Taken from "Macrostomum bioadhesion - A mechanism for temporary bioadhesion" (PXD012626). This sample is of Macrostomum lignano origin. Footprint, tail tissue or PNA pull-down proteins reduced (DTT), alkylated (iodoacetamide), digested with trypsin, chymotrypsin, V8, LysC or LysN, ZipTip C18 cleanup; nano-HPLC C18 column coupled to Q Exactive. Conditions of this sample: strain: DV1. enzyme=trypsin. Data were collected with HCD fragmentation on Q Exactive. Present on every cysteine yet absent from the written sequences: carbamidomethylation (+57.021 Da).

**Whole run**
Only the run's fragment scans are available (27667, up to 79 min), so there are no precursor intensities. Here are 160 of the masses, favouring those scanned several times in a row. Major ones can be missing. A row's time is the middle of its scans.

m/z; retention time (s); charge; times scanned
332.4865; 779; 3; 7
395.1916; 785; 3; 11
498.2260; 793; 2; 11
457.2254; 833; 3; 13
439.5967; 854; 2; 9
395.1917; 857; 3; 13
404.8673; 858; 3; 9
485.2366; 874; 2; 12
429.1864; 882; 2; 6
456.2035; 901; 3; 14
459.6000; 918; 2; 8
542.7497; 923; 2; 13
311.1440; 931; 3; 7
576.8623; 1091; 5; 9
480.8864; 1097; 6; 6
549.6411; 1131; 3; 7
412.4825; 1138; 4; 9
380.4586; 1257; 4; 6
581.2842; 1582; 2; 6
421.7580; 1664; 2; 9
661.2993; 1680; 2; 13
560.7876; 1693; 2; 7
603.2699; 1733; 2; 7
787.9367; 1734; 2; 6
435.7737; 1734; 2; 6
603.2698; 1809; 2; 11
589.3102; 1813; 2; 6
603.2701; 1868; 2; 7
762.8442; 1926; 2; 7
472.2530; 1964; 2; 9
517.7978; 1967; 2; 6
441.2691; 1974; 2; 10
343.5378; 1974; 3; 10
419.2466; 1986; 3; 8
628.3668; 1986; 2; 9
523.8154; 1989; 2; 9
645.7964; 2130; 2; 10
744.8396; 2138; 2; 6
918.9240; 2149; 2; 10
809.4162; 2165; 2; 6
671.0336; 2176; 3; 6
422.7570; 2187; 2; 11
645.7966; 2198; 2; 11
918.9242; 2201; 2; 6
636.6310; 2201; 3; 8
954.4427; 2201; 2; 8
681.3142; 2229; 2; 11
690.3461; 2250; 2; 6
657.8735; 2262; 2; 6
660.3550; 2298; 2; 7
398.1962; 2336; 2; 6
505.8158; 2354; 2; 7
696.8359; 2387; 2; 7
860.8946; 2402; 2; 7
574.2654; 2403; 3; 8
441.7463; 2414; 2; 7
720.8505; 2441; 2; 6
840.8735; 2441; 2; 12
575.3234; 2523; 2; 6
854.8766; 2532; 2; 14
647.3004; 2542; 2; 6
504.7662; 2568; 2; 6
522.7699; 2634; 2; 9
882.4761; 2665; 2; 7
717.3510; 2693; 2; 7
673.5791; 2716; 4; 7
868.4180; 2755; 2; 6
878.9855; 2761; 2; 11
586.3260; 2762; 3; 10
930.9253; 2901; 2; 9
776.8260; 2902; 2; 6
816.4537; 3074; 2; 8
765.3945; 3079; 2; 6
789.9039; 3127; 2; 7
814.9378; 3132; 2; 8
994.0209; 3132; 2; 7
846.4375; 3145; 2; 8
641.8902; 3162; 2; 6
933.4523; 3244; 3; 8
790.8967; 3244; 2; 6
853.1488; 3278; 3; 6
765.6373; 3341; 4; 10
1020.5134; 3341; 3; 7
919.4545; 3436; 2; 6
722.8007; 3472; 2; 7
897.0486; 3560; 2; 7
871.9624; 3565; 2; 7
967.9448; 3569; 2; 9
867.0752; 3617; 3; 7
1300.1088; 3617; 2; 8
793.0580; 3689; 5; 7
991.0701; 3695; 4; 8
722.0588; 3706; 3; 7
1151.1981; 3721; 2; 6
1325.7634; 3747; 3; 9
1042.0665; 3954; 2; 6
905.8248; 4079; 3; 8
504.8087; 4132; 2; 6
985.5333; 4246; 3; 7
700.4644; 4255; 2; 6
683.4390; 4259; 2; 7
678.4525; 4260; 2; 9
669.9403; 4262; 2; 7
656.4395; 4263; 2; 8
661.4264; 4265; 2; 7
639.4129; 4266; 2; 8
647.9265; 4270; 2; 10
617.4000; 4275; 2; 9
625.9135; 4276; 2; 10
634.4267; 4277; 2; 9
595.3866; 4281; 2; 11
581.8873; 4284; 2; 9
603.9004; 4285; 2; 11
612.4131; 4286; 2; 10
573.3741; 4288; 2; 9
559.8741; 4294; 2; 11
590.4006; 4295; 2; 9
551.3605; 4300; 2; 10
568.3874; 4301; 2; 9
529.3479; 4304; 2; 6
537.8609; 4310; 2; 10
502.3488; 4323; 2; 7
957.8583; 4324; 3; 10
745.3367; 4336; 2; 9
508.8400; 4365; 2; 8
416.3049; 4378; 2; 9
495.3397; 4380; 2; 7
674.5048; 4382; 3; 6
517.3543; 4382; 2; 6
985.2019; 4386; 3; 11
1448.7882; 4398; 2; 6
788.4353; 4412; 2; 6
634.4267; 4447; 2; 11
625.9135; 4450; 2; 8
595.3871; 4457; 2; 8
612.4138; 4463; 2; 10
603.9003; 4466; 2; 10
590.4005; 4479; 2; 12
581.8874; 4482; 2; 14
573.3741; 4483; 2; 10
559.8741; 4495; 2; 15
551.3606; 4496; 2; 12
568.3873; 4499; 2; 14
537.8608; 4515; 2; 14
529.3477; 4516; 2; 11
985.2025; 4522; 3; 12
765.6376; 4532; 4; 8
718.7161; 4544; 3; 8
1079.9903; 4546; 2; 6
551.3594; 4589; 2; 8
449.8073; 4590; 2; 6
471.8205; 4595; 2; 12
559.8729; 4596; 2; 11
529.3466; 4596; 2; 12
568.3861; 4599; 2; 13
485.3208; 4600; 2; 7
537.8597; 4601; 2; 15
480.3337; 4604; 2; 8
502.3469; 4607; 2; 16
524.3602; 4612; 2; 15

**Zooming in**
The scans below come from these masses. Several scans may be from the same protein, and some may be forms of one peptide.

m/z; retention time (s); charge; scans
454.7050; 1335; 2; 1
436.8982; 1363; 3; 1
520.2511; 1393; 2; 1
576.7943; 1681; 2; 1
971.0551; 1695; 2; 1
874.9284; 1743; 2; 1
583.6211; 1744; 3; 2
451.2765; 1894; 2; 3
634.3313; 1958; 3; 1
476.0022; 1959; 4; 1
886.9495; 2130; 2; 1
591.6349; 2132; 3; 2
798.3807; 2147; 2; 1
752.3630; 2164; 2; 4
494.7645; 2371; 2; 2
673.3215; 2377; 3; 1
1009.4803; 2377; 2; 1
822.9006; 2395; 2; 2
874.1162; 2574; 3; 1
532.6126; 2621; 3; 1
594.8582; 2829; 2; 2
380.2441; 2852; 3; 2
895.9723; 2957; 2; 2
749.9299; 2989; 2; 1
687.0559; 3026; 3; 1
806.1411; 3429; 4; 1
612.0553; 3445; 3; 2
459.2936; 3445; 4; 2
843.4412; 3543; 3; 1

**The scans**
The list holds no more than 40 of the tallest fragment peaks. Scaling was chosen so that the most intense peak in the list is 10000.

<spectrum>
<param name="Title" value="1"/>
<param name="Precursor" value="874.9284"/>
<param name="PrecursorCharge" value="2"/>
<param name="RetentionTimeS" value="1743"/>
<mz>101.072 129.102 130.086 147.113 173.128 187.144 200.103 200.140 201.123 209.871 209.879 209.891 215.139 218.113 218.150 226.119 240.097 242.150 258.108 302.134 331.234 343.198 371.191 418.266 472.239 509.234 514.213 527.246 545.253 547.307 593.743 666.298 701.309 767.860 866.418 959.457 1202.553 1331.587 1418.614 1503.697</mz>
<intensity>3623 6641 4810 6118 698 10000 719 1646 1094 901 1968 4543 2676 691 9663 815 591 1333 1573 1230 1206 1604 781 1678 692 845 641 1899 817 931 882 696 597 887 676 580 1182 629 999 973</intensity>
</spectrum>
Explained peaks: 147.113 y1+, 218.150 y2+, 331.234 y3+, 418.266 y4+, 547.307 y5+, 767.860 y13++, 215.139 b2+, 343.198 b3+, 472.239 b4+, 959.457 b8+, 1202.553 b10+, 1331.587 b11+, 666.298 b11++, 1418.614 b12+, 129.102 y1-H2O+, 130.086 y1-NH3+, 200.140 y2-H2O+, 201.123 y2-NH3+, 701.309 b12-NH3++, 187.144 a2+, 866.418 p-NH3++, 240.097 internal-QE-H2O, 242.150 internal-LQ, 258.108 internal-QE, 371.191 internal-LQE, 101.072 immonium Q
Best match: TLQEEMARQDESLAK - 50%; or TLQEEMARQDESIAK - 50%
The I/L forms fit the peaks equally well.
Source protein: Paramyosin (A0A1I8JI03)

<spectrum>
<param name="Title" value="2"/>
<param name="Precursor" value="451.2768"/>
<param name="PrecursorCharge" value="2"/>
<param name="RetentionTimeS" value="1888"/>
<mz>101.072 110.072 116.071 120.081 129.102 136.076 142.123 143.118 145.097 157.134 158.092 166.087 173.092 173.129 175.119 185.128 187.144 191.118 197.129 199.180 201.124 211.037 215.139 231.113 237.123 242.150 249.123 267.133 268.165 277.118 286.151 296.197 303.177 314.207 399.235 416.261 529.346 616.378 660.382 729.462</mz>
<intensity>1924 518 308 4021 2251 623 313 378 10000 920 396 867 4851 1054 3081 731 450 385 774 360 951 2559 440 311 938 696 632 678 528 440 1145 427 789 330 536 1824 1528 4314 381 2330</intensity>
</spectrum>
Explained peaks: 175.119 y1+, 303.177 y2+, 416.261 y3+, 529.346 y4+, 616.378 y5+, 729.462 y6+, 173.092 b2+, 158.092 y1-NH3+, 286.151 y2-NH3+, 399.235 y3-NH3+, 268.165 b3-H2O+, 145.097 a2+, 157.134 internal-AL-CO, 173.129 internal-LS-CO, 185.128 internal-AL, 201.124 internal-LS, 242.150 internal-IQ, 296.197 internal-LSI-H2O, 314.207 internal-LSI, 101.072 immonium Q
Best match: TALSIIQR - 99%
Source protein: Paramyosin (A0A1I8JI03)

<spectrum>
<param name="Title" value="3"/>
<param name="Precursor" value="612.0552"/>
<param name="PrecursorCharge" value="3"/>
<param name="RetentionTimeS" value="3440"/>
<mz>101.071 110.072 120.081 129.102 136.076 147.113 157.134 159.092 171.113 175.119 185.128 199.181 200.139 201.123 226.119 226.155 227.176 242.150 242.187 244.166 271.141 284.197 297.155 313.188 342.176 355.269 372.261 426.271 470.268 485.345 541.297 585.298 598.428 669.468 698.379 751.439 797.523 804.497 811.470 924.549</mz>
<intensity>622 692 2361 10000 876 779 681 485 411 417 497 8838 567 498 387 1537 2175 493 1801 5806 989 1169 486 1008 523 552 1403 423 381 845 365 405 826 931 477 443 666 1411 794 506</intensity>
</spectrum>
Explained peaks: 147.113 y1+, 244.166 y2+, 372.261 y3+, 485.345 y4+, 598.428 y5+, 669.468 y6+, 797.523 y7+, 804.497 y15++, 227.176 b2+, 284.197 b3+, 811.470 b8+, 924.549 b9+, 129.102 y1-H2O+, 226.155 y2-H2O+, 199.181 a2+, 157.134 internal-AI-CO, 171.113 internal-LG, 185.128 internal-AI, 200.139 internal-AK, 242.150 internal-LQ, 242.187 internal-LK, 271.141 internal-GVN, 313.188 internal-LQA, 342.176 internal-GVNA, 355.269 internal-ILK, 426.271 internal-LLQA, 101.071 immonium Q
Best match: LLGVNAKDLLQAILKPK - 99%
Source protein: Paramyosin (A0A1I8JI03)

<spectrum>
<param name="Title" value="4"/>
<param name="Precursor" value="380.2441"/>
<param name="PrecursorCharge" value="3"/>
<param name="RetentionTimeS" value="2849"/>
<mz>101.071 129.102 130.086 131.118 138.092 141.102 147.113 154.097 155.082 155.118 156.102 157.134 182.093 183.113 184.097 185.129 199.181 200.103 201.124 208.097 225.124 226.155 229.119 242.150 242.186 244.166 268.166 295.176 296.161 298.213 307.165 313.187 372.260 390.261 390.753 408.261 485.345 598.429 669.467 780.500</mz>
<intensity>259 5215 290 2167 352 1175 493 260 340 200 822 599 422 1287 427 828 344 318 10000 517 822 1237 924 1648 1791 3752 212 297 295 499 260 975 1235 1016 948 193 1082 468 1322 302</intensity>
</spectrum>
Relative to scan 3, the neutral mass is about 695.43 Da lighter. The peaks in common include that scan's y1+, y2+, y3+, y4+, y5+ and y6+. Shifted by that mass: scan 3's b9+ to 229.119 (b2+ here).
Explained peaks: 147.113 y1+, 244.166 y2+, 372.260 y3+, 485.345 y4+, 598.429 y5+, 669.467 y6+, 229.119 b2+, 129.102 y1-H2O+, 130.086 y1-NH3+, 226.155 y2-H2O+, 780.500 y7-NH3+, 390.753 y7-NH3++, 201.124 a2+, 157.134 internal-AI-CO, 185.129 internal-AI, 200.103 internal-QA, 242.150 internal-LQ, 242.186 internal-LK, 298.213 internal-AIL, 313.187 internal-LQA, 101.071 immonium Q
Best match: DLLQAILKPK - 99%
Source protein: Paramyosin (A0A1I8JI03)

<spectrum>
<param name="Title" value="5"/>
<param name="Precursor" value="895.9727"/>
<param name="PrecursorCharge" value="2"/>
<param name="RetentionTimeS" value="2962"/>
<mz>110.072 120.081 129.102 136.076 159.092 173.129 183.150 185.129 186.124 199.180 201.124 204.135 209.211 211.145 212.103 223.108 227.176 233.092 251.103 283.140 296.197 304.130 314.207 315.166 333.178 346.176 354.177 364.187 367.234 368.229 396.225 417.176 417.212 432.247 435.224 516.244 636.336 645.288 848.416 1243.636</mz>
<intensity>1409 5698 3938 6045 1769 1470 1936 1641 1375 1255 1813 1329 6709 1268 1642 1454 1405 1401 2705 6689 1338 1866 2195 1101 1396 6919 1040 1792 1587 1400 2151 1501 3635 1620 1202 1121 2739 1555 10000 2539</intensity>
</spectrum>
Explained peaks: 204.135 y2+, 333.178 y3+, 432.247 y4+, 636.336 y6+, 848.416 y8+, 1243.636 y12+, 251.103 b2+, 364.187 b3+, 129.102 y1-H2O+, 186.124 y2-H2O+, 315.166 y3-H2O+, 233.092 b2-H2O+, 346.176 b3-H2O+, 223.108 a2+, 173.129 internal-SI-CO, 183.150 internal-IP-CO, 185.129 internal-LA, 199.180 internal-IL-CO, 201.124 internal-SI, 211.145 internal-IP, 212.103 internal-PN, 227.176 internal-IL, 283.140 internal-APN, 296.197 internal-SIL-H2O, 314.207 internal-SIL, 354.177 internal-APNA, 396.225 internal-LAPN, 417.176 internal-PDGF, 516.244 internal-PDGFV, 645.288 internal-PDGFVE, 120.081 immonium F, 136.076 immonium Y
Best match: YSILAPNAIPDGFVEGK - 98%
Source protein: Paramyosin (A0A1I8JI03)

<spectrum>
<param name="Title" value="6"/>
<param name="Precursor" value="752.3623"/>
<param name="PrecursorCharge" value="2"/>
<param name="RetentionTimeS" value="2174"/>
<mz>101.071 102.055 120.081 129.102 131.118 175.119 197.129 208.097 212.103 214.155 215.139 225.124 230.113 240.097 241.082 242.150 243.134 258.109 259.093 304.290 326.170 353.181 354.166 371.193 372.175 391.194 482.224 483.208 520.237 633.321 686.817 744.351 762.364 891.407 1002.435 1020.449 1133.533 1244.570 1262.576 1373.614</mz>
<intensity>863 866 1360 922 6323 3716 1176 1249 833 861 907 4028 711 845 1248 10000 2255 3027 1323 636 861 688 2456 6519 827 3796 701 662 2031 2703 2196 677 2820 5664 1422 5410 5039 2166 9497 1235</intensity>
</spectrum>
Explained peaks: 175.119 y1+, 391.194 y3+, 520.237 y4+, 633.321 y5+, 762.364 y6+, 891.407 y7+, 1020.449 y8+, 1133.533 y9+, 1262.576 y10+, 242.150 b2+, 371.193 b3+, 744.351 y6-H2O+, 1002.435 y8-H2O+, 1244.570 y10-H2O+, 1373.614 y11-NH3+, 686.817 y11-H2O++, 225.124 b2-NH3+, 353.181 b3-H2O+, 354.166 b3-NH3+, 214.155 a2+, 215.139 internal-EL-CO, 230.113 internal-QE-CO, 240.097 internal-QE-H2O, 241.082 internal-EE-H2O, 243.134 internal-EL, 258.109 internal-QE, 259.093 internal-EE, 372.175 internal-ELE, 101.071 immonium Q, 102.055 immonium E
Best match: IQELEEELESER - 99%
Source protein: Paramyosin (A0A1I8JI03)

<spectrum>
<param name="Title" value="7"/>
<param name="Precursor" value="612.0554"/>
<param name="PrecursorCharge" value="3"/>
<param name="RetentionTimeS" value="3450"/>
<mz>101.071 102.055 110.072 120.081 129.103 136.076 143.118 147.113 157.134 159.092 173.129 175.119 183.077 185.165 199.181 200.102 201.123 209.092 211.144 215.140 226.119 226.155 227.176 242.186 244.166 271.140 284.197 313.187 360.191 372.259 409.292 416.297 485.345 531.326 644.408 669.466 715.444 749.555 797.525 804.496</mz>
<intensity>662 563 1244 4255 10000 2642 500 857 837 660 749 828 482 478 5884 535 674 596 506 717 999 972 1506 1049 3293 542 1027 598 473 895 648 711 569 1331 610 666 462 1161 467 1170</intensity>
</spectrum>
Same precursor as scan 3 and at about the same time. Recurring here: scan 3's b3+, y1+, y2+, y3+, y4+, y6+, y7+ and y15++.
Explained peaks: 147.113 y1+, 244.166 y2+, 372.259 y3+, 485.345 y4+, 669.466 y6+, 797.525 y7+, 804.496 y15++, 227.176 b2+, 284.197 b3+, 129.103 y1-H2O+, 226.155 y2-H2O+, 199.181 a2+, 271.140 internal-GVN, 313.187 internal-LQA, 101.071 immonium Q
Best match: LLGVNAKDLLQAILKPK - 99%
Source protein: Paramyosin (A0A1I8JI03)

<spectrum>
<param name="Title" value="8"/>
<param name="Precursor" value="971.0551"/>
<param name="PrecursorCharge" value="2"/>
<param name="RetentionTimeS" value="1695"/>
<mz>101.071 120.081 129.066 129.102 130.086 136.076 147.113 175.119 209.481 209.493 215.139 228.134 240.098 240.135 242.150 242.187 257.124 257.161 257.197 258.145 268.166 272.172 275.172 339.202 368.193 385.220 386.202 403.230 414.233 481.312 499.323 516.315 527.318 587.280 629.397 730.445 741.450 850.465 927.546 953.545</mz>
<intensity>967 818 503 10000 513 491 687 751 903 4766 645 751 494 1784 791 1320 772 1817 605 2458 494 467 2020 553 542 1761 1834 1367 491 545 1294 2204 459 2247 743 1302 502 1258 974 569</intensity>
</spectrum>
Explained peaks: 147.113 y1+, 275.172 y2+, 403.230 y3+, 516.315 y4+, 629.397 y5+, 730.445 y6+, 850.465 y14++, 242.187 b2+, 499.323 b4+, 741.450 b6+, 129.102 y1-H2O+, 130.086 y1-NH3+, 257.161 y2-H2O+, 258.145 y2-NH3+, 385.220 y3-H2O+, 386.202 y3-NH3+, 481.312 b4-H2O+, 101.071 immonium Q
Best match: LKKELEEQNVTLLQQK - 99%
Source protein: Paramyosin (A0A1I8JI03)

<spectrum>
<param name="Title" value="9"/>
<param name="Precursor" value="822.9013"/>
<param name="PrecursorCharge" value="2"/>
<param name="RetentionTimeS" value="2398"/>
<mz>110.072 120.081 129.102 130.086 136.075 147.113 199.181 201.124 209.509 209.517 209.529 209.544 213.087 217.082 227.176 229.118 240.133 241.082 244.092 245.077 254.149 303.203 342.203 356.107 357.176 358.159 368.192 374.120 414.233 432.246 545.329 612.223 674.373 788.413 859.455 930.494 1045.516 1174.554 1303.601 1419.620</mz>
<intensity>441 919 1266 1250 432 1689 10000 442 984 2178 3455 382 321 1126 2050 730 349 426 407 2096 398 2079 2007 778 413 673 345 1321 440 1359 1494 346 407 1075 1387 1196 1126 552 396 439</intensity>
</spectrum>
Explained peaks: 147.113 y1+, 303.203 y3+, 432.246 y4+, 545.329 y5+, 674.373 y6+, 788.413 y7+, 859.455 y8+, 930.494 y9+, 1045.516 y10+, 1174.554 y11+, 1303.601 y12+, 227.176 b2+, 342.203 b3+, 129.102 y1-H2O+, 130.086 y1-NH3+, 414.233 y4-H2O+, 199.181 a2+, 201.124 internal-LD-CO, 217.082 internal-DE-CO, 229.118 internal-LD, 244.092 internal-NE, 245.077 internal-DE, 356.107 internal-DEE-H2O, 357.176 internal-NEL, 358.159 internal-LDE, 374.120 internal-DEE
Best match: LLDEEDAANELEGVK - 99%
Source protein: Paramyosin (A0A1I8JI03)

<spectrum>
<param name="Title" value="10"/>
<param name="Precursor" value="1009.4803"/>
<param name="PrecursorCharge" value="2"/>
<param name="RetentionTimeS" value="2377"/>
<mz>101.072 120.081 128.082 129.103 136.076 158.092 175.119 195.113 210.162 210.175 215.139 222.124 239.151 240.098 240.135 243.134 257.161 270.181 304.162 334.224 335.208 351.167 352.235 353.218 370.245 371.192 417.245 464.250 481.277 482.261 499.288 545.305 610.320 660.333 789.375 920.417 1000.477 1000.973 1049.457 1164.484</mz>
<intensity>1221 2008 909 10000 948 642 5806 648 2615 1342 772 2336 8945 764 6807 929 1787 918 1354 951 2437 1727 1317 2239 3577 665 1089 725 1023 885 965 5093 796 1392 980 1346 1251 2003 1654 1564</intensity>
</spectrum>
Explained peaks: 175.119 y1+, 304.162 y2+, 417.245 y3+, 545.305 y4+, 660.333 y5+, 789.375 y6+, 920.417 y7+, 1049.457 y8+, 1164.484 y9+, 257.161 b2+, 370.245 b3+, 499.288 b4+, 158.092 y1-NH3+, 239.151 b2-H2O+, 240.135 b2-NH3+, 352.235 b3-H2O+, 353.218 b3-NH3+, 481.277 b4-H2O+, 482.261 b4-NH3+, 610.320 b5-NH3+, 101.072 a1+, 1000.477 p-H2O++, 1000.973 p-NH3++, 215.139 internal-LE-CO, 243.134 internal-LE, 371.192 internal-LEQ
Best match: QKLEQNLDEMEDQLER - 99%
Source protein: Paramyosin (A0A1I8JI03)

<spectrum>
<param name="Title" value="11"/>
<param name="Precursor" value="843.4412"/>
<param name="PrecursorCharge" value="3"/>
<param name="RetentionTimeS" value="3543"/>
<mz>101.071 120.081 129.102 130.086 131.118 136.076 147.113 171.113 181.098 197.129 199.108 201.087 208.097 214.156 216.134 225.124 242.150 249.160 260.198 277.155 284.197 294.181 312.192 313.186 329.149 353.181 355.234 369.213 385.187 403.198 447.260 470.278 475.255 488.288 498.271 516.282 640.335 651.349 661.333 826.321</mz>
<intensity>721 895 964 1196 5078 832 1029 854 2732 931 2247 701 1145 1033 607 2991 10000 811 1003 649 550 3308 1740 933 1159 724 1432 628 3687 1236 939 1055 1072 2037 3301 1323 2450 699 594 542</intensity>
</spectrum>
Explained peaks: 147.113 y1+, 260.198 y2+, 651.349 y11++, 242.150 b2+, 355.234 b3+, 129.102 y1-H2O+, 130.086 y1-NH3+, 225.124 b2-NH3+, 214.156 a2+, 313.186 internal-LQA, 101.071 immonium Q
Best match: LQLQAEQDTLSDAEEKIENLIK - 60%; or other - 40%
Source protein: Paramyosin (A0A1I8JI03), if the peptide is right

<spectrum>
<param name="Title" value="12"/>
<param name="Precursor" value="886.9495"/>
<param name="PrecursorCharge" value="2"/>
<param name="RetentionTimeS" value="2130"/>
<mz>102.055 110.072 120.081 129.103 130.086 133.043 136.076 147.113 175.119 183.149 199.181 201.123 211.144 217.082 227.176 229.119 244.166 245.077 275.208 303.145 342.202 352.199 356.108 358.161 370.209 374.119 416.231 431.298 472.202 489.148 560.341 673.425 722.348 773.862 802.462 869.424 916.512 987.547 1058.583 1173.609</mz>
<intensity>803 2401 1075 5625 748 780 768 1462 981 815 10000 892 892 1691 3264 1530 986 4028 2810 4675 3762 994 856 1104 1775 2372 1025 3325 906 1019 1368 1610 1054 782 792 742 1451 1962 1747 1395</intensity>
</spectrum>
Compared with scan 9, this peptide measures about 128.10 Da heavier. Shared peaks include scan 9's b2+, b3+ and y1+. Moved by the same mass: that scan's y3+ to 431.298 (y4+ here), y4+ to 560.341 (y5+ here), y5+ to 673.425 (y6+ here), y6+ to 802.462 (y7+ here), y7+ to 916.512 (y8+ here).
Explained peaks: 147.113 y1+, 275.208 y2+, 431.298 y4+, 560.341 y5+, 673.425 y6+, 802.462 y7+, 916.512 y8+, 987.547 y9+, 1058.583 y10+, 1173.609 y11+, 773.862 y14++, 227.176 b2+, 342.202 b3+, 129.103 y1-H2O+, 130.086 y1-NH3+, 199.181 a2+, 201.123 internal-LD-CO, 217.082 internal-DE-CO, 229.119 internal-LD, 245.077 internal-DE, 356.108 internal-DEE-H2O, 358.161 internal-LDE, 374.119 internal-DEE, 489.148 internal-DEED, 102.055 immonium E
Best match: LLDEEDAANELEGVKK - 99%
Source protein: Paramyosin (A0A1I8JI03)

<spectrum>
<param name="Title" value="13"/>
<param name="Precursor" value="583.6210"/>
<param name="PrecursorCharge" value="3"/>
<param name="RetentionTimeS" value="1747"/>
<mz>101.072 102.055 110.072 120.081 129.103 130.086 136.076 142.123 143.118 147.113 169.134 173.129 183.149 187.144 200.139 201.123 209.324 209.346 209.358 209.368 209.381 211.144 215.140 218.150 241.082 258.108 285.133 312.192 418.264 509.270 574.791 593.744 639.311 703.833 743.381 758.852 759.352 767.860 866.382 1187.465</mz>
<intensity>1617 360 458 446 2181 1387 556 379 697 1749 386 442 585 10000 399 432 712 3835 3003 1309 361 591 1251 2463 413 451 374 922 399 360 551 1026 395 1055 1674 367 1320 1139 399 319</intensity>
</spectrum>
Explained peaks: 147.113 y1+, 218.150 y2+, 418.264 y4+, 509.270 y9++, 574.791 y10++, 639.311 y11++, 703.833 y12++, 767.860 y13++, 215.140 b2+, 129.103 y1-H2O+, 130.086 y1-NH3+, 200.139 y2-H2O+, 201.123 y2-NH3+, 758.852 y13-H2O++, 759.352 y13-NH3++, 187.144 a2+, 258.108 internal-QE, 101.072 immonium Q, 102.055 immonium E
Best match: TLQEEMARQDESLAK - 50%; or TLQEEMARQDESIAK - 50%
The I/L forms fit the peaks equally well.
Source protein: Paramyosin (A0A1I8JI03)

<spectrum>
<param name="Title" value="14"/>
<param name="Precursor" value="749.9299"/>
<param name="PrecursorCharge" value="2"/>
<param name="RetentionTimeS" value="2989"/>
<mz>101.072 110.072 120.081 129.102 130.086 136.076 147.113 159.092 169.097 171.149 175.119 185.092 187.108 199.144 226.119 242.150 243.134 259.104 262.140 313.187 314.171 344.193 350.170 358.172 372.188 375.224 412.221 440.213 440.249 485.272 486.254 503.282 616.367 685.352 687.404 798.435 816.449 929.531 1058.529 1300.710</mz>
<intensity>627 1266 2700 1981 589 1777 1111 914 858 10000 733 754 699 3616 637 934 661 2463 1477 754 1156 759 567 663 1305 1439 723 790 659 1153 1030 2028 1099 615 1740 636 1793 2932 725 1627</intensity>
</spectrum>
Explained peaks: 147.113 y1+, 262.140 y2+, 375.224 y3+, 503.282 y4+, 616.367 y5+, 687.404 y6+, 816.449 y7+, 929.531 y8+, 1300.710 y12+, 199.144 b2+, 129.102 y1-H2O+, 130.086 y1-NH3+, 485.272 y4-H2O+, 486.254 y4-NH3+, 798.435 y7-H2O+, 440.213 b5-NH3+, 171.149 a2+, 169.097 internal-VS-H2O, 187.108 internal-VS, 242.150 internal-IQ, 243.134 internal-LE, 259.104 internal-SGN, 313.187 internal-AIQ, 314.171 internal-LEA, 358.172 internal-VSGN, 372.188 internal-SGNI, 101.072 immonium Q
Best match: VVSGNILEAIQLDK - 99%
Source protein: Paramyosin (A0A1I8JI03)

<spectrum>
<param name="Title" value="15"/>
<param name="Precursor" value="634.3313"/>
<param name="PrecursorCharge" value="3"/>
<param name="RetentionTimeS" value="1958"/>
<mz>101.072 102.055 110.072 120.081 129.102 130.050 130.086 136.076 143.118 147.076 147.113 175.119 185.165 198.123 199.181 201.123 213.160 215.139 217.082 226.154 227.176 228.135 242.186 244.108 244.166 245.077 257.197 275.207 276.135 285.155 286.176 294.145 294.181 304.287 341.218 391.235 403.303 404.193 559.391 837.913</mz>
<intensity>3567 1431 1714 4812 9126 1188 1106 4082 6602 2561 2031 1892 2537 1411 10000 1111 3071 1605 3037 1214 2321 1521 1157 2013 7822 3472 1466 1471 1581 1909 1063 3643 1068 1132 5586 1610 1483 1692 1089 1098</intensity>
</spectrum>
Against scan 12, this peptide measures about 128.09 Da heavier. The peaks in common include that scan's b2+, y1+ and y2+. Moved by the same mass, divided by the ion's charge: scan 12's y4+ to 559.391 (y5+ here), y14++ to 837.913 (y15++ here).
Explained peaks: 147.113 y1+, 275.207 y2+, 403.303 y3+, 559.391 y5+, 837.913 y15++, 227.176 b2+, 129.102 y1-H2O+, 130.086 y1-NH3+, 257.197 y2-H2O+, 199.181 a2+, 102.055 immonium E
Best match: LLDEEDAANELEGVKKK - 90%
Source protein: Paramyosin (A0A1I8JI03)

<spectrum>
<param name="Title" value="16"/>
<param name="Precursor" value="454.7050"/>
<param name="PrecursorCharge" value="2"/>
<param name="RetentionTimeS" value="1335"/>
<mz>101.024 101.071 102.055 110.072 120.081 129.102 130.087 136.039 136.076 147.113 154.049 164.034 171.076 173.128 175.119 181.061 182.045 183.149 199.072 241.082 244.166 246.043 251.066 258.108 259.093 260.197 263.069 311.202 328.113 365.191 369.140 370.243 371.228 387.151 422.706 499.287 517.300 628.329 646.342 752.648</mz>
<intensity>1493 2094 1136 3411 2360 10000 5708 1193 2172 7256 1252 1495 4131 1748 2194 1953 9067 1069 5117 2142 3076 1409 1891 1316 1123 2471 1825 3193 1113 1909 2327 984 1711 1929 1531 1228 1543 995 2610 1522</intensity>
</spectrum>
Explained peaks: 147.113 y1+, 260.197 y2+, 517.300 y4+, 646.342 y5+, 263.069 b2+, 129.102 y1-H2O+, 130.087 y1-NH3+, 370.243 y3-H2O+, 371.228 y3-NH3+, 499.287 y4-H2O+, 628.329 y5-H2O+, 199.072 b2-CH4SO+, 328.113 b3-CH4SO+, 422.706 p-CH4SO++, 369.140 internal-EEQ-H2O, 387.151 internal-EEQ, 101.071 immonium Q, 102.055 immonium E
Best match: DM(ox)EEQIK - 99%
Source protein: Paramyosin (A0A1I8JI03)

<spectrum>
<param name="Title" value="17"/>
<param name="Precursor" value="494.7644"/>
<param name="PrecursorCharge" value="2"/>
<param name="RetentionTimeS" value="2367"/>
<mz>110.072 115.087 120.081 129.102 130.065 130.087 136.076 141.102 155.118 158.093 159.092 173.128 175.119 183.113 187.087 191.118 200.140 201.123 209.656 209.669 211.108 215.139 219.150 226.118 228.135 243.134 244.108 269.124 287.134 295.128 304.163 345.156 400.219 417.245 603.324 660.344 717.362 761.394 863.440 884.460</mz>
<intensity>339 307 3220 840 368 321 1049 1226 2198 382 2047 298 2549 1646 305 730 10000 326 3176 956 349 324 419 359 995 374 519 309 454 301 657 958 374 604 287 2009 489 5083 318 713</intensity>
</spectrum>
Explained peaks: 175.119 y1+, 304.163 y2+, 417.245 y3+, 603.324 y4+, 660.344 y5+, 761.394 y6+, 228.135 b2+, 158.093 y1-NH3+, 287.134 y2-NH3+, 400.219 y3-NH3+, 211.108 b2-NH3+, 200.140 a2+, 215.139 internal-IT, 243.134 internal-LE, 244.108 internal-GW, 345.156 internal-TGW, 159.092 immonium W
Best match: NITGWLER - 99%
Source protein: Paramyosin (A0A1I8JI03)

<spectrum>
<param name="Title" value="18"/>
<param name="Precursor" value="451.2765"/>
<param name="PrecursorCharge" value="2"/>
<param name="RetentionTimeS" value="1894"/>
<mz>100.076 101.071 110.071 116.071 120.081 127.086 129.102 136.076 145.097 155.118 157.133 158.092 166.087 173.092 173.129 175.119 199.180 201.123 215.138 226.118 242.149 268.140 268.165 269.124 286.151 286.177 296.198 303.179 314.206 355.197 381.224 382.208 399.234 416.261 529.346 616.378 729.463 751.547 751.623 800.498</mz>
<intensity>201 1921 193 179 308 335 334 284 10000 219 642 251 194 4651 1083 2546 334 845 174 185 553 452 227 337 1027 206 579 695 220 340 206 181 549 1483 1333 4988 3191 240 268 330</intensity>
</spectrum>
The same precursor as scan 2 and at about the same time. Recurring here: scan 2's b2+, y1+, y2+, y3+, y4+, y5+ and y6+.
Explained peaks: 175.119 y1+, 303.179 y2+, 416.261 y3+, 529.346 y4+, 616.378 y5+, 729.463 y6+, 800.498 y7+, 173.092 b2+, 286.177 b3+, 158.092 y1-NH3+, 286.151 y2-NH3+, 399.234 y3-NH3+, 268.165 b3-H2O+, 355.197 b4-H2O+, 145.097 a2+, 173.129 internal-LS-CO, 201.123 internal-LS, 242.149 internal-IQ, 296.198 internal-LSI-H2O, 314.206 internal-LSI, 101.071 immonium Q
Best match: TALSIIQR - 99%
Source protein: Paramyosin (A0A1I8JI03)

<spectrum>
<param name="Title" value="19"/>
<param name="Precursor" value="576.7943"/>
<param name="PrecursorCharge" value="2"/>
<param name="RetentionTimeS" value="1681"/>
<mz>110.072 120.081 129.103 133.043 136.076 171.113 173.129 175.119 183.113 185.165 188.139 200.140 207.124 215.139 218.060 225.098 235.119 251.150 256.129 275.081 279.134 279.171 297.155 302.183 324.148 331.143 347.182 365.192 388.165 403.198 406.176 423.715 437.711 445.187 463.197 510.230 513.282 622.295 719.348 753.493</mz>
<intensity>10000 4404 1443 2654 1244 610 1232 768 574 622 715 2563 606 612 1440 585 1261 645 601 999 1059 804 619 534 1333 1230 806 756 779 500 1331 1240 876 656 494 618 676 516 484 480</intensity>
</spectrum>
Explained peaks: 279.171 y2+, 513.282 y4+, 365.192 b3+, 437.711 b8++, 347.182 b3-H2O+, 622.295 b6-H2O+, 719.348 b7-H2O+, 200.140 a2+, 207.124 internal-PH-CO, 225.098 internal-HS, 235.119 internal-PH, 251.150 internal-LH, 110.072 immonium H, 120.081 immonium F
Best match: NLHSTSPHFI - 40%; or other - 60%
Source protein: Paramyosin (A0A1I8JI03), if the peptide is right

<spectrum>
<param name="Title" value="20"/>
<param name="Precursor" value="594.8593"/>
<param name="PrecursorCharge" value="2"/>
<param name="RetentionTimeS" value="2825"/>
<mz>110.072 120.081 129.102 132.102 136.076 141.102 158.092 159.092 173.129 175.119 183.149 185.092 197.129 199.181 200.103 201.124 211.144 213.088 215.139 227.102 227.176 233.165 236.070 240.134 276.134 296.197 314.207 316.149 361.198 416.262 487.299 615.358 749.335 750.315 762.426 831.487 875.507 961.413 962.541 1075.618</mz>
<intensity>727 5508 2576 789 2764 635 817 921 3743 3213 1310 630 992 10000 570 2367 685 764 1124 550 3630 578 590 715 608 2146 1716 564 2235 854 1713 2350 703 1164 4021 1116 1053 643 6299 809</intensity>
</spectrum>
Explained peaks: 175.119 y1+, 416.262 y3+, 487.299 y4+, 615.358 y5+, 762.426 y6+, 875.507 y7+, 962.541 y8+, 1075.618 y9+, 227.176 b2+, 314.207 b3+, 158.092 y1-NH3+, 296.197 b3-H2O+, 199.181 a2+, 173.129 internal-LS-CO, 200.103 internal-QA, 201.124 internal-LS, 276.134 internal-FQ, 120.081 immonium F
Best match: ILSLFQAQIR - 99%
Source protein: Paramyosin (A0A1I8JI03)

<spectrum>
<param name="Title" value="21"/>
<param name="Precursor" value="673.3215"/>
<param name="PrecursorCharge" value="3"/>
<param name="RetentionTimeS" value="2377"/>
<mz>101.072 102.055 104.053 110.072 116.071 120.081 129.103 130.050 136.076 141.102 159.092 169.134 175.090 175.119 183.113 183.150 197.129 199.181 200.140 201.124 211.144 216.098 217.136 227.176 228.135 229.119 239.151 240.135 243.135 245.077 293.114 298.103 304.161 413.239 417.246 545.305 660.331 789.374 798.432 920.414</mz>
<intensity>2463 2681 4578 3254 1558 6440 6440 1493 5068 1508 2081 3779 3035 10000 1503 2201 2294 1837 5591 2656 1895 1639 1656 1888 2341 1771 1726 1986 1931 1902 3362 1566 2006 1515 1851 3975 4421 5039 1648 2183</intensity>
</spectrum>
The same neutral mass as scan 10, in a different charge state and at about the same time. Shared peaks include that scan's y1+, y2+, y3+, y4+, y5+, y6+ and y7+.
Explained peaks: 175.119 y1+, 304.161 y2+, 417.246 y3+, 545.305 y4+, 660.331 y5+, 789.374 y6+, 920.414 y7+, 239.151 b2-H2O+, 240.135 b2-NH3+, 101.072 a1+, 102.055 immonium E, 104.053 immonium M
Best match: QKLEQNLDEMEDQLER - 90%
Source protein: Paramyosin (A0A1I8JI03)

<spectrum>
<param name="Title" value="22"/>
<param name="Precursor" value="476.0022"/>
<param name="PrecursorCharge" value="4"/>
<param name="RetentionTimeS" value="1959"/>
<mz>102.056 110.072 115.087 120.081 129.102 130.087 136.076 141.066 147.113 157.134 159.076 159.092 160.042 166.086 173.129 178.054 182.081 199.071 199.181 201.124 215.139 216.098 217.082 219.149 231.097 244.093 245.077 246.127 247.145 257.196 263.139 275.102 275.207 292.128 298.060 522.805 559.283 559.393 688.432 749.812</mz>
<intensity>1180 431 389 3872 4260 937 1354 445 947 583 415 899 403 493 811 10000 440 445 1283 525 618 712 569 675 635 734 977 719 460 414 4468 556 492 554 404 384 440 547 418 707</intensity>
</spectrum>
The same neutral mass as scan 15, at another charge and at about the same time. Recurring here: scan 15's y1+, y2+ and y5+.
Explained peaks: 147.113 y1+, 275.207 y2+, 559.393 y5+, 688.432 y6+, 522.805 y9++, 129.102 y1-H2O+, 130.087 y1-NH3+, 257.196 y2-H2O+, 199.181 a2+, 102.056 immonium E
Best match: LLDEEDAANELEGVKKK - 90%
Source protein: Paramyosin (A0A1I8JI03)

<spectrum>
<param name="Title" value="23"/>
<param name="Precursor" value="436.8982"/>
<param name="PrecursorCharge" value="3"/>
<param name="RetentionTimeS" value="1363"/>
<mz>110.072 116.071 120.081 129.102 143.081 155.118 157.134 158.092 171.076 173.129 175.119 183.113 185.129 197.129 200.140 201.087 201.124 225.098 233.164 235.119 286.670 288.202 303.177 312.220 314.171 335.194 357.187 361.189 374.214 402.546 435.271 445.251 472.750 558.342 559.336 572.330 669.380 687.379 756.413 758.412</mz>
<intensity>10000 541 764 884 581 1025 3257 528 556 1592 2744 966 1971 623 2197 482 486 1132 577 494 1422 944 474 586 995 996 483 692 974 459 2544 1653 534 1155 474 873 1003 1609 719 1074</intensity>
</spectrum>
Explained peaks: 175.119 y1+, 288.202 y2+, 435.271 y3+, 572.330 y4+, 286.670 y4++, 669.380 y5+, 335.194 y5++, 756.413 y6+, 472.750 y8++, 361.189 y9+++, 158.092 y1-NH3+, 200.140 a2+, 225.098 internal-HS, 235.119 internal-PH, 110.072 immonium H, 120.081 immonium F
Best match: NLHSTSPHFIR - 99%
Source protein: Paramyosin (A0A1I8JI03)

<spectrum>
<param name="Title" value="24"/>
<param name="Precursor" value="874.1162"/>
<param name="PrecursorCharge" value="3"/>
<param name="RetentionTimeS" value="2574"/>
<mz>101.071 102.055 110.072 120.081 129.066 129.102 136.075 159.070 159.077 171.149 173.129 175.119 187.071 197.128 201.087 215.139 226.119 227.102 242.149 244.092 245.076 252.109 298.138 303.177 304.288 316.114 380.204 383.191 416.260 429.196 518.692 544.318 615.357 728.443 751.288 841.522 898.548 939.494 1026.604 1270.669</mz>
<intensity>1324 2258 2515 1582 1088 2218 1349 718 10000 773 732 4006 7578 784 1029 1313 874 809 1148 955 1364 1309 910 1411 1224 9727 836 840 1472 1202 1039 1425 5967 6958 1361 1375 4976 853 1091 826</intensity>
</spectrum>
Explained peaks: 175.119 y1+, 303.177 y2+, 416.260 y3+, 544.318 y4+, 615.357 y5+, 728.443 y6+, 841.522 y7+, 898.548 y8+, 1026.604 y9+, 1270.669 y11+, 939.494 y16++, 187.071 b2+, 316.114 b3+, 429.196 b4+, 159.077 a2+, 201.087 internal-AE, 242.149 internal-QL, 245.076 internal-ED, 252.109 internal-HN, 380.204 internal-HNK, 101.071 immonium Q, 102.055 immonium E, 110.072 immonium H
Best match: DAELNSLHNKVEDEQGIIAQLQR - 99%
Source protein: Paramyosin (A0A1I8JI03)

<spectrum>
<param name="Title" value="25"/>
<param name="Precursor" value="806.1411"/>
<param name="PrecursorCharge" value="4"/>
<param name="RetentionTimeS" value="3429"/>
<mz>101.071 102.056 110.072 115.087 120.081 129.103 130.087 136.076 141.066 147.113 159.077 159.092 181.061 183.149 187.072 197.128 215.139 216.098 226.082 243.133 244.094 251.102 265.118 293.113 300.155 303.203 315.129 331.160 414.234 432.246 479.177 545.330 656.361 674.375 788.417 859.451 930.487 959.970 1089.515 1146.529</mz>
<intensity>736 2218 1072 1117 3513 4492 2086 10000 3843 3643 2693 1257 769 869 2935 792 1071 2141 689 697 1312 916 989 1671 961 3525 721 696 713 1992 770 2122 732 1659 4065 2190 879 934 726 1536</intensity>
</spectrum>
Against scan 9, the neutral mass is about 1576.75 Da heavier. Recurring here: that scan's y1+, y3+, y4+, y5+, y6+, y7+, y8+ and y9+.
Explained peaks: 147.113 y1+, 303.203 y3+, 432.246 y4+, 545.330 y5+, 674.375 y6+, 788.417 y7+, 859.451 y8+, 930.487 y9+, 187.072 b2+, 479.177 b4+, 959.970 b16++, 1146.529 b19++, 129.103 y1-H2O+, 130.087 y1-NH3+, 414.234 y4-H2O+, 656.361 y6-H2O+, 159.077 a2+, 215.139 internal-EL-CO, 216.098 internal-SQ, 226.082 internal-NE-H2O, 243.133 internal-EL, 244.094 internal-NE, 265.118 internal-YE-CO, 293.113 internal-YE, 300.155 internal-LEG, 315.129 internal-ANE, 101.071 immonium Q, 102.056 immonium E, 136.076 immonium Y
Best match: ADYESQIKELEDRLLDEEDAANELEGVK - 90%
Source protein: Paramyosin (A0A1I8JI03)

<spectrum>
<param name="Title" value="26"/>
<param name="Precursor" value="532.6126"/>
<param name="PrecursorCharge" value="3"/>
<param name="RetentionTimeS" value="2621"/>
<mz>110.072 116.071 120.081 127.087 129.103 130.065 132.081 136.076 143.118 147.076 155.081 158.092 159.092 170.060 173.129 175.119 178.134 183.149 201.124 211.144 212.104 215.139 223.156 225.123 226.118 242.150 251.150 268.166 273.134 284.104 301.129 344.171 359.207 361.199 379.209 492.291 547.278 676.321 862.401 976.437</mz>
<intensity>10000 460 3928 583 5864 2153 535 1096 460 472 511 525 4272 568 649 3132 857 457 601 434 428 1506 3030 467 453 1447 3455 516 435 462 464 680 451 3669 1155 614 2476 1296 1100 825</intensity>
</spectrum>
Explained peaks: 175.119 y1+, 361.199 y2+, 547.278 y3+, 676.321 y4+, 862.401 y5+, 976.437 y6+, 251.150 b2+, 379.209 b3+, 492.291 b4+, 158.092 y1-NH3+, 344.171 y2-NH3+, 359.207 b6-NH3++, 223.156 a2+, 242.150 internal-LQ, 273.134 internal-NW-CO, 301.129 internal-NW, 110.072 immonium H, 159.092 immonium W
Best match: HLQLKNWEWWR - 99%
Source protein: Paramyosin (A0A1I8JI03)

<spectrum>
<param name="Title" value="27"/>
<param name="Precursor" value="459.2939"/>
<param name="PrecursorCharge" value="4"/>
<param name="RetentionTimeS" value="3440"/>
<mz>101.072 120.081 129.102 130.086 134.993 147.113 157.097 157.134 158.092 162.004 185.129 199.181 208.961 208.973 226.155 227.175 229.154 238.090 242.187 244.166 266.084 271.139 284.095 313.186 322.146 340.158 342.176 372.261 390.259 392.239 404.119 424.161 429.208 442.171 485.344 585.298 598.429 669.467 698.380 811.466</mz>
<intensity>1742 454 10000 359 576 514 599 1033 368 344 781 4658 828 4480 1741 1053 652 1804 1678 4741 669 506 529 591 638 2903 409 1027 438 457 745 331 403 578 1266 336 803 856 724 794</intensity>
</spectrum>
Same neutral mass as scan 7, in a different charge state and at about the same time. Recurring here: scan 7's b2+, y1+, y2+, y3+, y4+ and y6+.
Explained peaks: 147.113 y1+, 244.166 y2+, 372.261 y3+, 485.344 y4+, 598.429 y5+, 669.467 y6+, 227.175 b2+, 811.466 b8+, 129.102 y1-H2O+, 130.086 y1-NH3+, 226.155 y2-H2O+, 199.181 a2+, 271.139 internal-GVN, 313.186 internal-LQA, 342.176 internal-GVNA, 429.208 internal-NAKD, 101.072 immonium Q
Best match: LLGVNAKDLLQAILKPK - 99%
Source protein: Paramyosin (A0A1I8JI03)

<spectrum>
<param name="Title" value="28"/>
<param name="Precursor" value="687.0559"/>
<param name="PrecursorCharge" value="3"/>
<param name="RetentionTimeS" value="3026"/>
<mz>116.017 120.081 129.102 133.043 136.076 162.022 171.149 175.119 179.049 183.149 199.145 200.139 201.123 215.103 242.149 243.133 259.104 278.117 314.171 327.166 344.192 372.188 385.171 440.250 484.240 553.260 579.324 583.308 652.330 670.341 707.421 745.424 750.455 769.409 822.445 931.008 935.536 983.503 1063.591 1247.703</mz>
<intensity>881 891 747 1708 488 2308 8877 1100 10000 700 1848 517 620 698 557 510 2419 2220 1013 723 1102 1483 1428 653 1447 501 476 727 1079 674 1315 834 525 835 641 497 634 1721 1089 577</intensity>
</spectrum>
Relative to scan 14, the neutral mass is about 560.30 Da heavier. Shared peaks include scan 14's b2+. Moved by the same mass: scan 14's y1+ to 707.421 (y5+ here), y2+ to 822.445 (y6+ here), y3+ to 935.536 (y7+ here), y4+ to 1063.591 (y8+ here), y6+ to 1247.703 (y10+ here).
Explained peaks: 175.119 y1+, 579.324 y4+, 707.421 y5+, 822.445 y6+, 935.536 y7+, 1063.591 y8+, 1247.703 y10+, 745.424 y12++, 931.008 y16++, 199.145 b2+, 171.149 a2+, 259.104 internal-SGN, 314.171 internal-LEA, 372.188 internal-DKQ, 136.076 immonium Y
Best match: VVSGNILEAIQLDKQLYR - 99%
Source protein: Paramyosin (A0A1I8JI03)

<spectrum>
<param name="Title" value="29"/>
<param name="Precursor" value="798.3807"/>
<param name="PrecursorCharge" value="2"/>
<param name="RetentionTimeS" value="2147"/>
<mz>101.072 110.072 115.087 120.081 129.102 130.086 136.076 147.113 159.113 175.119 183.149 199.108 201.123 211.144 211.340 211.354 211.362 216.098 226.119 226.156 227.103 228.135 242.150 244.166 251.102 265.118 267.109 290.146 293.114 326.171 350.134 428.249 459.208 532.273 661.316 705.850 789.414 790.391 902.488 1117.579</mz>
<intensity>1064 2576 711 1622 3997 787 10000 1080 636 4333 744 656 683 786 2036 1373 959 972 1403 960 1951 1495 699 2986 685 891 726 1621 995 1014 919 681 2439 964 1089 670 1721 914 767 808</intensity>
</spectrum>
Explained peaks: 175.119 y1+, 290.146 y2+, 532.273 y4+, 661.316 y5+, 789.414 y6+, 902.488 y7+, 1117.579 y9+, 350.134 b3+, 101.072 immonium Q, 136.076 immonium Y
Best match: ADYESQIKELEDR - 99%
Source protein: Paramyosin (A0A1I8JI03)

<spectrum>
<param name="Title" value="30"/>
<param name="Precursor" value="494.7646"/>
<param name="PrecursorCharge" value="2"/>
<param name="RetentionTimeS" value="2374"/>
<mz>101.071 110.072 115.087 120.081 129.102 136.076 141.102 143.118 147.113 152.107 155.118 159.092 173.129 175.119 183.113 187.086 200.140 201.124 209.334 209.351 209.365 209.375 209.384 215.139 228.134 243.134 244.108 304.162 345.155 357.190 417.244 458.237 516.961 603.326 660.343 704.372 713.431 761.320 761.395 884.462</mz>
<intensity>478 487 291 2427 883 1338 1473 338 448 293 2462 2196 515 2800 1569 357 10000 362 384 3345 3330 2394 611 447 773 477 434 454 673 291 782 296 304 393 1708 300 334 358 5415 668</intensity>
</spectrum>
Same precursor as scan 17 and at about the same time. Recurring here: scan 17's b2+, y1+, y2+, y3+, y4+, y5+ and y6+.
Explained peaks: 175.119 y1+, 304.162 y2+, 417.244 y3+, 603.326 y4+, 660.343 y5+, 761.395 y6+, 228.134 b2+, 200.140 a2+, 215.139 internal-IT, 243.134 internal-LE, 244.108 internal-GW, 345.155 internal-TGW, 357.190 internal-GWL, 458.237 internal-ITGW, 159.092 immonium W
Best match: NITGWLER - 99%
Source protein: Paramyosin (A0A1I8JI03)

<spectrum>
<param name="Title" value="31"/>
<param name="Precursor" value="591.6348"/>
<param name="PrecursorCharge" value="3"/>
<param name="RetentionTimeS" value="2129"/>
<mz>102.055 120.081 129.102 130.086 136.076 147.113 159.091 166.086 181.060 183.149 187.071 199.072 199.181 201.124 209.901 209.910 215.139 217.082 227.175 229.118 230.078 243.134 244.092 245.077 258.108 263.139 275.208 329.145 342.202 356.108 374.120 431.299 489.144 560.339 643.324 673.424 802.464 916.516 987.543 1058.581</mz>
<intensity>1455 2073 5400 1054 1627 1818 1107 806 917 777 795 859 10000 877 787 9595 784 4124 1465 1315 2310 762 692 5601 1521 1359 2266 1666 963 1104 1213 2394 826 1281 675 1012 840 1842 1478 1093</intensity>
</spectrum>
The same neutral mass as scan 12, at another charge and at about the same time. Recurring here: that scan's y2+, y4+, y5+, y6+, y7+, y8+, y9+ and y10+.
Explained peaks: 147.113 y1+, 275.208 y2+, 431.299 y4+, 560.339 y5+, 673.424 y6+, 802.464 y7+, 916.516 y8+, 987.543 y9+, 1058.581 y10+, 227.175 b2+, 342.202 b3+, 129.102 y1-H2O+, 130.086 y1-NH3+, 643.324 y12-NH3++, 199.181 a2+, 258.108 internal-DAA, 356.108 internal-DEE-H2O, 374.120 internal-DEE, 489.144 internal-DEED, 102.055 immonium E
Best match: LLDEEDAANELEGVKK - 99%
Source protein: Paramyosin (A0A1I8JI03)

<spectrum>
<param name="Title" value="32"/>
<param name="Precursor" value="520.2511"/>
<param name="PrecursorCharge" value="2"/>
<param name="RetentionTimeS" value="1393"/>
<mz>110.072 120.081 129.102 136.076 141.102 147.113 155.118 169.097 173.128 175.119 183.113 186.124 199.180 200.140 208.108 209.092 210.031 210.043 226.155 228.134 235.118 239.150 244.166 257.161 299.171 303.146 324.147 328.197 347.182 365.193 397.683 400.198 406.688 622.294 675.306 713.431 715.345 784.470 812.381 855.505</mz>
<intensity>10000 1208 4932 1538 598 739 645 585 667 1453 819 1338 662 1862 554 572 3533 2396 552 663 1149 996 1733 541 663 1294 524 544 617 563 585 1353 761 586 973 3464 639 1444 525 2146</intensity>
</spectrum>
Explained peaks: 303.146 y2+, 400.198 y3+, 675.306 y6+, 406.688 y7++, 228.134 b2+, 365.193 b3+, 397.683 y7-H2O++, 347.182 b3-H2O+, 622.294 b6-H2O+, 200.140 a2+, 110.072 immonium H, 120.081 immonium F
Best match: NLHSTSPHF - 95%
Source protein: Paramyosin (A0A1I8JI03)

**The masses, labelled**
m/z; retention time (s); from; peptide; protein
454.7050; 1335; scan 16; DM(ox)EEQIK; Paramyosin (A0A1I8JI03)
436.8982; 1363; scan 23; NLHSTSPHFIR; Paramyosin (A0A1I8JI03)
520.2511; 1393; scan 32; NLHSTSPHF; Paramyosin (A0A1I8JI03)
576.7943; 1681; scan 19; NLHSTSPHFI (only a guess); Paramyosin (A0A1I8JI03), if the peptide is right
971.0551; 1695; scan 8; LKKELEEQNVTLLQQK; Paramyosin (A0A1I8JI03)
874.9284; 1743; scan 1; TLQEEMARQDESLAK (I or L uncertain); Paramyosin (A0A1I8JI03)
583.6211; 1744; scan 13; TLQEEMARQDESLAK (I or L uncertain); Paramyosin (A0A1I8JI03)
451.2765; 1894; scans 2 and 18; TALSIIQR; Paramyosin (A0A1I8JI03)
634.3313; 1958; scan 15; LLDEEDAANELEGVKKK; Paramyosin (A0A1I8JI03)
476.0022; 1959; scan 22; LLDEEDAANELEGVKKK; Paramyosin (A0A1I8JI03)
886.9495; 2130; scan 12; LLDEEDAANELEGVKK; Paramyosin (A0A1I8JI03)
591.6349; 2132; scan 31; LLDEEDAANELEGVKK; Paramyosin (A0A1I8JI03)
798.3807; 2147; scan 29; ADYESQIKELEDR; Paramyosin (A0A1I8JI03)
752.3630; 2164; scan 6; IQELEEELESER; Paramyosin (A0A1I8JI03)
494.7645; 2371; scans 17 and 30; NITGWLER; Paramyosin (A0A1I8JI03)
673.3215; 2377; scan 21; QKLEQNLDEMEDQLER; Paramyosin (A0A1I8JI03)
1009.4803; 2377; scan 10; QKLEQNLDEMEDQLER; Paramyosin (A0A1I8JI03)
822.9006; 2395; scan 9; LLDEEDAANELEGVK; Paramyosin (A0A1I8JI03)
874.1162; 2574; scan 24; DAELNSLHNKVEDEQGIIAQLQR; Paramyosin (A0A1I8JI03)
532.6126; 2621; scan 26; HLQLKNWEWWR; Paramyosin (A0A1I8JI03)
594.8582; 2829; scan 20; ILSLFQAQIR; Paramyosin (A0A1I8JI03)
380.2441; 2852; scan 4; DLLQAILKPK; Paramyosin (A0A1I8JI03)
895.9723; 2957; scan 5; YSILAPNAIPDGFVEGK; Paramyosin (A0A1I8JI03)
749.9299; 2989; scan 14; VVSGNILEAIQLDK; Paramyosin (A0A1I8JI03)
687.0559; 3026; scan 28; VVSGNILEAIQLDKQLYR; Paramyosin (A0A1I8JI03)
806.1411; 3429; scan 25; ADYESQIKELEDRLLDEEDAANELEGVK; Paramyosin (A0A1I8JI03)
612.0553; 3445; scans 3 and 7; LLGVNAKDLLQAILKPK; Paramyosin (A0A1I8JI03)
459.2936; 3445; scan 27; LLGVNAKDLLQAILKPK; Paramyosin (A0A1I8JI03)
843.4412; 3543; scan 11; LQLQAEQDTLSDAEEKIENLIK (uncertain); Paramyosin (A0A1I8JI03), if the peptide is right

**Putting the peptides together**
- Scans 1, 2, 3, 4, 5, 6, 7, 8, 9, 10, 12, 13, 14, 15, 16, 17, 18, 20, 21, 22, 23, 24, 25, 26, 27, 28, 29, 30, 31 and 32: 22 peptides of Paramyosin (A0A1I8JI03). These scans cover residues 417-433, 620-627, 688-698, 749-783, 810-819, 835-842, 847-857, 895-910, 939-968, 1003-1017, 1051-1066, 1101-1107, 1110-1132 and 1141-1152 of its 1988 residues. Scans 11 and 19 may belong here too.